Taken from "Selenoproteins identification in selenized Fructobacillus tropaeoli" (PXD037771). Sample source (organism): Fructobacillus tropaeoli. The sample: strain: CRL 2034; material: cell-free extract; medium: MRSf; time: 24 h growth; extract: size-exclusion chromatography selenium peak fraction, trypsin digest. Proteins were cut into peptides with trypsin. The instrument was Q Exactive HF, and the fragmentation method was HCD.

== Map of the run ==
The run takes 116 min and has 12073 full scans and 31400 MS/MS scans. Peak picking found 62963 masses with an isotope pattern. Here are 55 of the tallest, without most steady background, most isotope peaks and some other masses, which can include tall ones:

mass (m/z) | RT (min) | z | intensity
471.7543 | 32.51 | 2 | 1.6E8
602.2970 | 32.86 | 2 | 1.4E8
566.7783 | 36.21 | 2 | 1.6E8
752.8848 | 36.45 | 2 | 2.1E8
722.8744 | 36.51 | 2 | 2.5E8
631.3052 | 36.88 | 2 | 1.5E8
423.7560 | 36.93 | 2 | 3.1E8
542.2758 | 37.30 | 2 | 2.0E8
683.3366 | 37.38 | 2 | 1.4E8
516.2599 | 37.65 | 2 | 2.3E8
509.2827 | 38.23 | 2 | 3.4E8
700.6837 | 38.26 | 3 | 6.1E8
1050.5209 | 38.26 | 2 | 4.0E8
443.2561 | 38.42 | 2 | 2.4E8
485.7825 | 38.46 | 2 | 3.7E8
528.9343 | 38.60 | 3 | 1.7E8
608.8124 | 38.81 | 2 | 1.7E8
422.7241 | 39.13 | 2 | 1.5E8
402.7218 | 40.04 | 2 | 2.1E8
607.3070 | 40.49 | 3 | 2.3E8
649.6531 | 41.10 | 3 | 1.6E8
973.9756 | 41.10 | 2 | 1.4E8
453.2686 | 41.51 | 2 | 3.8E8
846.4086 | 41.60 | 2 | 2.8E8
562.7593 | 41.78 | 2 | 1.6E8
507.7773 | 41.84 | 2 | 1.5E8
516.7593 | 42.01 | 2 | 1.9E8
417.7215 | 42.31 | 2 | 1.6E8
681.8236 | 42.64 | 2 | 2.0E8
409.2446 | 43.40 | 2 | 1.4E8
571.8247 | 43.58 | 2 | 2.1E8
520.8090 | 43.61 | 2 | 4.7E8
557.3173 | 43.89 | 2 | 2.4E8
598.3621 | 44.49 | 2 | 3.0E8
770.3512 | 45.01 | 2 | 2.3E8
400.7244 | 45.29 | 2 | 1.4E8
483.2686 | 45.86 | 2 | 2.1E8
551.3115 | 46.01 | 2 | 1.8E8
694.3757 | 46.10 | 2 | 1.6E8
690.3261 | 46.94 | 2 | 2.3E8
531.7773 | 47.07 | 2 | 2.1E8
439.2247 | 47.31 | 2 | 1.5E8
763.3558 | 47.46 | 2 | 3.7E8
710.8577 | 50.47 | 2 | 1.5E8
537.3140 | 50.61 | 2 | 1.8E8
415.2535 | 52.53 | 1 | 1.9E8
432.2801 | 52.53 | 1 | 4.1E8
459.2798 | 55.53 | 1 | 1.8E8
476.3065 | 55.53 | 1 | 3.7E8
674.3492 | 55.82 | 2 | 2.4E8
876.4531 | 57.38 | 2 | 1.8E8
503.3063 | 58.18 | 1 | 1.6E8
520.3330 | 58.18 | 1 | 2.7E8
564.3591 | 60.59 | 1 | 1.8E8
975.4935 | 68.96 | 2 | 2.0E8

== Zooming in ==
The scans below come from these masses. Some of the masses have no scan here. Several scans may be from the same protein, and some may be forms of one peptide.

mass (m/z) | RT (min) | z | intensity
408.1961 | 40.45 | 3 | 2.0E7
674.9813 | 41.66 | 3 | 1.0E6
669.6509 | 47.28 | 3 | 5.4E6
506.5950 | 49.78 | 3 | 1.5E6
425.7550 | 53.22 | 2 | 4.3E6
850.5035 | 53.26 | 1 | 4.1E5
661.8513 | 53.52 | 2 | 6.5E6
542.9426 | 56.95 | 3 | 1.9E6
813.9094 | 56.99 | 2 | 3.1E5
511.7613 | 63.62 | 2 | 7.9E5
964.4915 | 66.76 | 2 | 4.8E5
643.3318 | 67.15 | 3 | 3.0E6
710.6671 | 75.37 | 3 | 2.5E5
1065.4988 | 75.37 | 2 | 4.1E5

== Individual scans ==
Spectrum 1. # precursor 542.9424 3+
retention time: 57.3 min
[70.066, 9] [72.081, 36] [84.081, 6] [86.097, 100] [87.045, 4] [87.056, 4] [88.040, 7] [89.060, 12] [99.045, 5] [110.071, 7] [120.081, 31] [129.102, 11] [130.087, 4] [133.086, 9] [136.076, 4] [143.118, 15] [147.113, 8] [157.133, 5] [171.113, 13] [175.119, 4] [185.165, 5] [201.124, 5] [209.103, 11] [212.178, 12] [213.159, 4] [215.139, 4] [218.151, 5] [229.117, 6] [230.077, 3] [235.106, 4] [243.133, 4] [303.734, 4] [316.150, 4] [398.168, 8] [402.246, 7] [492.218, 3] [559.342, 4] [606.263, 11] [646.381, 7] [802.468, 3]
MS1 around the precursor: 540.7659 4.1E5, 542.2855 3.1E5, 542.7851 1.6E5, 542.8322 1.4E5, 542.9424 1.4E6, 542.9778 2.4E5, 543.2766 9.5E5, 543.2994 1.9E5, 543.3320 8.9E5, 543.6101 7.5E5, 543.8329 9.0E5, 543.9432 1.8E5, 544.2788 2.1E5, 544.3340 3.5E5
Plausible peptides: {"AHPADNLDFSLDIAK": 0.99}
Peaks accounted for: 70.066 is imm. P, 84.081 is imm. K-NH3, 86.097 is imm. L/I, 87.056 is imm. N, 88.040 is imm. D, 110.071 is imm. H, 120.081 is imm. F, 129.102 is y1-H2O, 130.087 is y1-NH3, 147.113 is y1, 201.124 is y2-NH3, 209.103 is b2, 218.151 is y2, 229.117 is int(LD), 230.077 is int(DN), 235.106 is int(FS), 316.150 is int(SLD), 398.168 is int(PADN), 492.218 is b5, 559.342 is y5, 606.263 is b6, 646.381 is y6

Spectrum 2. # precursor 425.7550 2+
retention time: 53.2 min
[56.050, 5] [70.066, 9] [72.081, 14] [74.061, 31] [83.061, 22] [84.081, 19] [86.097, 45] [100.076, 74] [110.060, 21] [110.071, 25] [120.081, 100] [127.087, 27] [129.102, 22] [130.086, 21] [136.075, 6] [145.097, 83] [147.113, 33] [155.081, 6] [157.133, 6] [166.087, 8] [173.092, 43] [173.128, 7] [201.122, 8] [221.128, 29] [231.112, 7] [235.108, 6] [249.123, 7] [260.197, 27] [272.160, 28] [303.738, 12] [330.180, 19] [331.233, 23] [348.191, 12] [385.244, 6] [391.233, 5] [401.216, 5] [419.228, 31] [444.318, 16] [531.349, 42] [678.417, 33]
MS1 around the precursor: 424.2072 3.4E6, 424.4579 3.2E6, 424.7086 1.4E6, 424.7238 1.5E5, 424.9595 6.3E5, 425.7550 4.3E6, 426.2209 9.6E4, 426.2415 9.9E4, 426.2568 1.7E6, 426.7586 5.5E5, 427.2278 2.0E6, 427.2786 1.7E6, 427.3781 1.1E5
Plausible peptides: {"ATFSLAIK": 0.99}
Peaks accounted for: 74.061 is imm. T, 84.081 is imm. K-NH3, 86.097 is imm. L/I, 120.081 is imm. F, 129.102 is y1-H2O, 130.086 is y1-NH3, 145.097 is a2, 147.113 is y1, 155.081 is b2-H2O, 173.092 is b2, 173.128 is int(SL-CO), 201.122 is int(SL), 221.128 is int(TF-CO), 231.112 is int(TF-H2O), 235.108 is int(FS), 249.123 is int(TF), 260.197 is y2, 272.160 is int(SLA), 330.180 is int(FSL-H2O), 331.233 is y3, 348.191 is int(FSL), 385.244 is int(SLAI), 419.228 is int(FSLA), 444.318 is y4, 531.349 is y5, 678.417 is y6

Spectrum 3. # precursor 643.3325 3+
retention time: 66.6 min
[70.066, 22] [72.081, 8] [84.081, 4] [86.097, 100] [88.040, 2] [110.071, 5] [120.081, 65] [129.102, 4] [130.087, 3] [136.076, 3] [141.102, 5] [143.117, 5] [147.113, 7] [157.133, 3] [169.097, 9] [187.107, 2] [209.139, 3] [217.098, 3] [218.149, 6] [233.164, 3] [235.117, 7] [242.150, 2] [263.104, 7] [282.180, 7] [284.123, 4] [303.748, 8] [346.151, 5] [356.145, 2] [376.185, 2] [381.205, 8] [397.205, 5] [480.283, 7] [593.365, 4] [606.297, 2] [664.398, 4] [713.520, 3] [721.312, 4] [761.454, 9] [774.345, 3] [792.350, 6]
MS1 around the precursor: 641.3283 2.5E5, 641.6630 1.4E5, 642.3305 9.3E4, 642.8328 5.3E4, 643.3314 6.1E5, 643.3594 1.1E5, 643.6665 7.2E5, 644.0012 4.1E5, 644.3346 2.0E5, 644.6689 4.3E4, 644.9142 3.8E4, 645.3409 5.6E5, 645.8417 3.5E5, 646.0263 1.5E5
Plausible peptides: {"HPEEIDALFDPAIVYAK": 0.99}
Peaks accounted for: 70.066 is imm. P, 72.081 is imm. V, 84.081 is imm. K-NH3, 86.097 is imm. L/I, 88.040 is imm. D, 110.071 is imm. H, 120.081 is imm. F, 129.102 is y1-H2O, 130.087 is y1-NH3, 136.076 is imm. Y, 141.102 is int(PA-CO), 147.113 is y1, 169.097 is int(PA), 218.149 is y2, 235.117 is b2, 263.104 is int(FD), 282.180 is int(PAI), 284.123 is int(DPA), 346.151 is b3-H2O, 356.145 is int(PEE), 376.185 is int(LFD), 397.205 is int(DPAI), 480.283 is y4, 593.365 is y5, 664.398 is y6, 721.312 is b6, 761.454 is y7, 774.345 is b7-H2O, 792.350 is b7

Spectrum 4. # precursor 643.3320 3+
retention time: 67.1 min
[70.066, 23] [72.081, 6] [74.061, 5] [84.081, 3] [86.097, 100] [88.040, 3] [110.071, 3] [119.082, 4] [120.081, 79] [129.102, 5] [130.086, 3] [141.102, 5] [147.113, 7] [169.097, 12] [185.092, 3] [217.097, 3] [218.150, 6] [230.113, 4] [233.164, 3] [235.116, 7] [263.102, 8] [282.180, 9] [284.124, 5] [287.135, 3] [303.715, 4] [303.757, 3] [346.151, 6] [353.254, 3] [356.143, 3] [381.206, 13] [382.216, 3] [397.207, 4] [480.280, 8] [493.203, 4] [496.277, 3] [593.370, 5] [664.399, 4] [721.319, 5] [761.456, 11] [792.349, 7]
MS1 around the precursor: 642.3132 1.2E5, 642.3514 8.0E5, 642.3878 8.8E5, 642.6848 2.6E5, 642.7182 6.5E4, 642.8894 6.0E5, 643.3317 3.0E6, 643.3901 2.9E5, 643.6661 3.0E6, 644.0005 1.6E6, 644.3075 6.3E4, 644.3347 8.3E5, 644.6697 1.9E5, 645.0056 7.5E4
The same precursor as scan 3 and at about the same time. Recurring here: that scan's b6, b7, y1, y2, y4, y5, y6 and y7.
Plausible peptides: {"HPEEIDALFDPAIVYAK": 0.99}
Peaks accounted for: 70.066 is imm. P, 72.081 is imm. V, 74.061 is y1^2+, 84.081 is imm. K-NH3, 86.097 is imm. L/I, 88.040 is imm. D, 110.071 is imm. H, 120.081 is imm. F, 129.102 is y1-H2O, 130.086 is y1-NH3, 141.102 is int(PA-CO), 147.113 is y1, 169.097 is int(PA), 218.150 is y2, 235.116 is b2, 263.102 is int(FD), 282.180 is int(PAI), 284.124 is int(DPA), 346.151 is b3-H2O, 356.143 is int(PEE), 381.206 is y3, 397.207 is int(DPAI), 480.280 is y4, 493.203 is b4, 593.370 is y5, 664.399 is y6, 721.319 is b6, 761.456 is y7, 792.349 is b7

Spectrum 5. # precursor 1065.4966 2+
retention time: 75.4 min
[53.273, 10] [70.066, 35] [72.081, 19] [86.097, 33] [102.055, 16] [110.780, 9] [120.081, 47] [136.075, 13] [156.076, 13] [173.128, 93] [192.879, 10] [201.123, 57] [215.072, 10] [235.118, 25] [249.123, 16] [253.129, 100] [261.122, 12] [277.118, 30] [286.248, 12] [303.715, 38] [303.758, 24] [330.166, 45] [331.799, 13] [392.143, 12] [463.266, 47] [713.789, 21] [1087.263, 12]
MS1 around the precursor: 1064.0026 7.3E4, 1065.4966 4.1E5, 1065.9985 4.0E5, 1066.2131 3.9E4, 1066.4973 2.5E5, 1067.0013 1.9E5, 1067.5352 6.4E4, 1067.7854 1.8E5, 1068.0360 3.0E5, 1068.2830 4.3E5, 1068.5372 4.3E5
Plausible peptides: {"SIEFFEDFYQTPYPLPH": 0.85, "anything else": 0.15}
Peaks accounted for: 70.066 is imm. P, 86.097 is imm. L/I, 102.055 is imm. E, 120.081 is imm. F, 136.075 is imm. Y, 156.076 is y1, 173.128 is a2, 201.123 is b2, 235.118 is y2-H2O, 249.123 is int(EF-CO), 253.129 is y2, 261.122 is int(PY), 277.118 is int(EF), 330.166 is b3, 392.143 is int(FED), 463.266 is y4

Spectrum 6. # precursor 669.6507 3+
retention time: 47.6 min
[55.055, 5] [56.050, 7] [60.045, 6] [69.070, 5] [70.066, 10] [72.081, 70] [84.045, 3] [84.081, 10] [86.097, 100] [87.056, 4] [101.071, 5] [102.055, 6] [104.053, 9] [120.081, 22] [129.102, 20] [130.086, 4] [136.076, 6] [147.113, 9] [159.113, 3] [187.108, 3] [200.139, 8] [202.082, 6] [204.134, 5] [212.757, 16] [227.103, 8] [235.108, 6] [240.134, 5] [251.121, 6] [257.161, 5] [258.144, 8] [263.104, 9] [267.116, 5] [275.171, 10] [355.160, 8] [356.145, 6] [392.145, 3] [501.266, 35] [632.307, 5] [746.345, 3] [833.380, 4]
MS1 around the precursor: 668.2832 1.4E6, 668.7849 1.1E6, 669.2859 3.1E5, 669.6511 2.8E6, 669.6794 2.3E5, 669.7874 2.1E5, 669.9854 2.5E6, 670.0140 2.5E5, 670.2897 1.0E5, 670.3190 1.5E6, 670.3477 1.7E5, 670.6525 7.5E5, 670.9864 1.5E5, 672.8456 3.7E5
Plausible peptides: {"FDEKPEESVISNMPEQK": 0.99}
Peaks accounted for: 60.045 is imm. S, 70.066 is imm. P, 72.081 is imm. V, 84.045 is imm. E-H2O, 84.081 is imm. K-NH3, 86.097 is imm. L/I, 87.056 is imm. N, 101.071 is imm. Q, 102.055 is imm. E, 104.053 is imm. M, 120.081 is imm. F, 129.102 is y1-H2O, 130.086 is y1-NH3, 147.113 is y1, 159.113 is int(SV-CO), 187.108 is int(SV), 202.082 is int(SN), 227.103 is int(PE), 235.108 is a2, 257.161 is y2-H2O, 258.144 is y2-NH3, 263.104 is b2, 275.171 is y2, 355.160 is int(PEQ), 356.145 is int(PEE), 392.145 is b3, 501.266 is y4, 632.307 is y5, 833.380 is y7

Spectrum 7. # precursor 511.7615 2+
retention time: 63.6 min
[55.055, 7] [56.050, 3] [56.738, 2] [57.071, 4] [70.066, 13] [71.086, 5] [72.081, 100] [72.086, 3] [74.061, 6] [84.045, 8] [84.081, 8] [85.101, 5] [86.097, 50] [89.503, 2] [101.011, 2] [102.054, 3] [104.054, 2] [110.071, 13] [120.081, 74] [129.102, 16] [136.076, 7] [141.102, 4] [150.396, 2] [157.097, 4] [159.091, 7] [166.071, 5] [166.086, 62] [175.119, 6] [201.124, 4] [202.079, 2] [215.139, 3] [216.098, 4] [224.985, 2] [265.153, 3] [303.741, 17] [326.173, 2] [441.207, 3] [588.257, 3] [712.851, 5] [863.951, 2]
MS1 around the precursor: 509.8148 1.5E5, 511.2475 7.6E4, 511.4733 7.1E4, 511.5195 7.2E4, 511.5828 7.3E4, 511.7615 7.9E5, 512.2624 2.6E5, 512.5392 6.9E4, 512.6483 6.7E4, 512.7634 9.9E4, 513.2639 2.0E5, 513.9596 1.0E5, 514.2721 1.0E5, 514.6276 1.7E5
Plausible peptides: {"TNSGVEIGVF": 0.50, "anything else": 0.50}
Peaks accounted for: 72.081 is imm. V, 74.061 is a1, 84.045 is imm. E-H2O, 86.097 is imm. L/I, 102.054 is imm. E, 120.081 is imm. F, 129.102 is int(GV-CO), 157.097 is int(GV), 166.086 is y1, 216.098 is b2, 265.153 is y2, 441.207 is b5-H2O, 588.257 is b6

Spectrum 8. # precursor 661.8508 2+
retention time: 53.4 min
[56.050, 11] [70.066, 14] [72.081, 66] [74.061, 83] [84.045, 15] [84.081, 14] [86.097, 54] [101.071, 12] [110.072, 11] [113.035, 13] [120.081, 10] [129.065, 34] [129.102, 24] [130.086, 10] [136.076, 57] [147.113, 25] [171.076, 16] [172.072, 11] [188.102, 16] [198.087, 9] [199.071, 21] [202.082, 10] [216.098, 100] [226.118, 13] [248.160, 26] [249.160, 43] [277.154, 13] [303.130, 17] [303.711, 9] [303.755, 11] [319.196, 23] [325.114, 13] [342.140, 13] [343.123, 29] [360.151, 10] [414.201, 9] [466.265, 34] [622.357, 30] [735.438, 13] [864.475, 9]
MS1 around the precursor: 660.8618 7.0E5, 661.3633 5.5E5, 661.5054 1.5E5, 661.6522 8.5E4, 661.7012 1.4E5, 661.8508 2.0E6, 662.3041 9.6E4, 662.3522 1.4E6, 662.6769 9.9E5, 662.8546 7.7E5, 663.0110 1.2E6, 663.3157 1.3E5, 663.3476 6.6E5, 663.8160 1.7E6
Plausible peptides: {"TNSGVEIGVFATK": 0.99}
Peaks accounted for: 72.081 is imm. V, 74.061 is a1, 84.045 is imm. E-H2O, 84.081 is imm. K-NH3, 86.097 is imm. L/I, 120.081 is imm. F, 129.102 is y1-H2O, 130.086 is y1-NH3, 147.113 is y1, 188.102 is a2, 198.087 is b2-H2O, 199.071 is b2-NH3, 202.082 is int(NS), 216.098 is b2, 248.160 is y2, 303.130 is b3, 319.196 is y3, 342.140 is b4-H2O, 343.123 is b4-NH3, 360.151 is b4, 466.265 is y4, 622.357 is y6, 735.438 is y7, 864.475 is y8

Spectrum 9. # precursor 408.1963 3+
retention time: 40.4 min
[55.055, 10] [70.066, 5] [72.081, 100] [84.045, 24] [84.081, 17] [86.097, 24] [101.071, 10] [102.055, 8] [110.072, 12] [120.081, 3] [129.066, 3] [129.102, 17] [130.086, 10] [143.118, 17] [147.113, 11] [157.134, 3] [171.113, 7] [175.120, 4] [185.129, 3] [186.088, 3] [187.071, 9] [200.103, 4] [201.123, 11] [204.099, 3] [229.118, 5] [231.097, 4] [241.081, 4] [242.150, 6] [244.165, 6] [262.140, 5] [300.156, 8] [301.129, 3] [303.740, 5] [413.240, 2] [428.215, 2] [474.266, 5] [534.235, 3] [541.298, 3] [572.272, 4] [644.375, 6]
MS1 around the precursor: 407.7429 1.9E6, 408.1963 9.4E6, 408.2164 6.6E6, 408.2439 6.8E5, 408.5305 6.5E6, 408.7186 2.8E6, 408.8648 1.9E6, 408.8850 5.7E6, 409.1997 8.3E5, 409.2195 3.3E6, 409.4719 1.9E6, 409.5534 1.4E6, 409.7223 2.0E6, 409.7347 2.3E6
Plausible peptides: {"VEEGVHYFDK": 0.90}
Peaks accounted for: 72.081 is imm. V, 84.045 is imm. E-H2O, 84.081 is imm. K-NH3, 102.055 is imm. E, 110.072 is imm. H, 120.081 is imm. F, 129.102 is y1-H2O, 130.086 is y1-NH3, 147.113 is y1, 187.071 is int(EG), 201.123 is a2, 229.118 is b2, 262.140 is y2, 301.129 is int(HY), 572.272 is y4

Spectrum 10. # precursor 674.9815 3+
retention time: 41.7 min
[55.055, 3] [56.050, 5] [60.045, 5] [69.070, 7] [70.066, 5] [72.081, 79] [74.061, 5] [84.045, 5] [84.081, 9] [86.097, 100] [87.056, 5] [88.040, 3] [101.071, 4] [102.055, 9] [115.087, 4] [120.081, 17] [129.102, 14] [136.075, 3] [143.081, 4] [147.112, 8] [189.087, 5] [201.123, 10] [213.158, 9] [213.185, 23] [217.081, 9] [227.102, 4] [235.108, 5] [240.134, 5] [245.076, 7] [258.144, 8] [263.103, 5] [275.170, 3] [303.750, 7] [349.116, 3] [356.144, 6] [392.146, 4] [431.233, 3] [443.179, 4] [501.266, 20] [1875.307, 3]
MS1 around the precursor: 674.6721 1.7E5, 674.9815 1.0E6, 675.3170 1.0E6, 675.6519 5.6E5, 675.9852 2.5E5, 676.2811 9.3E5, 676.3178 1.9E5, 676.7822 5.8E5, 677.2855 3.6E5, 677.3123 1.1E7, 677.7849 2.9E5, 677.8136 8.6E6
Against scan 6, the neutral mass is about 15.99 Da heavier. Recurring here: that scan's b2, b3, y1, y2 and y4.
Plausible peptides: {"FDEKPEESVISNM(ox)PEQK": 0.90}
Peaks accounted for: 60.045 is imm. S, 70.066 is imm. P, 72.081 is imm. V, 74.061 is y1^2+, 84.045 is imm. E-H2O, 84.081 is imm. K-NH3, 86.097 is imm. L/I, 87.056 is imm. N, 88.040 is imm. D, 101.071 is imm. Q, 102.055 is imm. E, 120.081 is imm. F, 129.102 is y1-H2O, 147.112 is y1, 189.087 is int(ES-CO), 201.123 is int(IS), 213.158 is int(VI), 217.081 is int(ES), 227.102 is int(PE), 235.108 is a2, 245.076 is int(DE), 258.144 is y2-NH3, 263.103 is b2, 275.170 is y2, 349.116 is int(SNM(ox)), 356.144 is int(PEE), 392.146 is b3, 443.179 is int(PEES), 501.266 is y4

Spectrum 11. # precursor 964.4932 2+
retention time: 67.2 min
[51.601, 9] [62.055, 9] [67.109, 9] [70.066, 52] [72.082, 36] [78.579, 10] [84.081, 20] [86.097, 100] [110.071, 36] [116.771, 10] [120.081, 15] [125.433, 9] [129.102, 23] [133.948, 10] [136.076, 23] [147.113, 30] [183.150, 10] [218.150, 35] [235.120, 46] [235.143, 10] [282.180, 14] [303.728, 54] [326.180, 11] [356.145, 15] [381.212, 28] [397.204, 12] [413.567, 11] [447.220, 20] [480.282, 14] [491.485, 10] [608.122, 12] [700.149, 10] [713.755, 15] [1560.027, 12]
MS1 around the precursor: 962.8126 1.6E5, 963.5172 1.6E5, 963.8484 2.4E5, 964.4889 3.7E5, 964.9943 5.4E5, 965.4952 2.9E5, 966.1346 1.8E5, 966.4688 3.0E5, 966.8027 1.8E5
Same neutral mass as scan 4, at another charge and at about the same time. Recurring here: that scan's b2, y1, y2, y3 and y4.
Plausible peptides: {"HPEEIDALFDPAIVYAK": 0.90}
Peaks accounted for: 70.066 is imm. P, 72.082 is imm. V, 84.081 is imm. K-NH3, 86.097 is imm. L/I, 110.071 is imm. H, 120.081 is imm. F, 129.102 is y1-H2O, 136.076 is imm. Y, 147.113 is y1, 218.150 is y2, 235.120 is b2, 282.180 is int(PAI), 356.145 is int(PEE), 381.212 is y3, 447.220 is int(DALF), 480.282 is y4

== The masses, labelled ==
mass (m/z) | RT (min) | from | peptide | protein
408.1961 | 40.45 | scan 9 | VEEGVHYFDK | pepN
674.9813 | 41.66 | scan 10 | FDEKPEESVISNM(ox)PEQK | pepN
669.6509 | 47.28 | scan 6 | FDEKPEESVISNMPEQK | pepN
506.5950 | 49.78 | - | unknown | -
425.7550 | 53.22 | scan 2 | ATFSLAIK | pepN
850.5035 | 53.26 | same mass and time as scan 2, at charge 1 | ATFSLAIK | pepN
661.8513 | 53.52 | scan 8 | TNSGVEIGVFATK | pepN
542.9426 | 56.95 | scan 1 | AHPADNLDFSLDIAK | pepN
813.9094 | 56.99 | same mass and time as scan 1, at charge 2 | AHPADNLDFSLDIAK | pepN
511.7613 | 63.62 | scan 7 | TNSGVEIGVF (only a guess) | pepN, if the peptide is right
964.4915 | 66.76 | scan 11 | HPEEIDALFDPAIVYAK | pepN
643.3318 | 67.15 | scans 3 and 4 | HPEEIDALFDPAIVYAK | pepN
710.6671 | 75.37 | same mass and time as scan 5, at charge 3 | SIEFFEDFYQTPYPLPH | pepN
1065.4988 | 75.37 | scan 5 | SIEFFEDFYQTPYPLPH | pepN

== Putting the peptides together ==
- Scans 1, 2, 3, 4, 5, 6, 8, 9, 10 and 11: 7 peptides of Aminopeptidase (pepN, A0A3F3H8L1). These scans cover residues 139-173, 196-223, 225-241 and 362-378 of its 850 residues. Scan 7 may belong here too.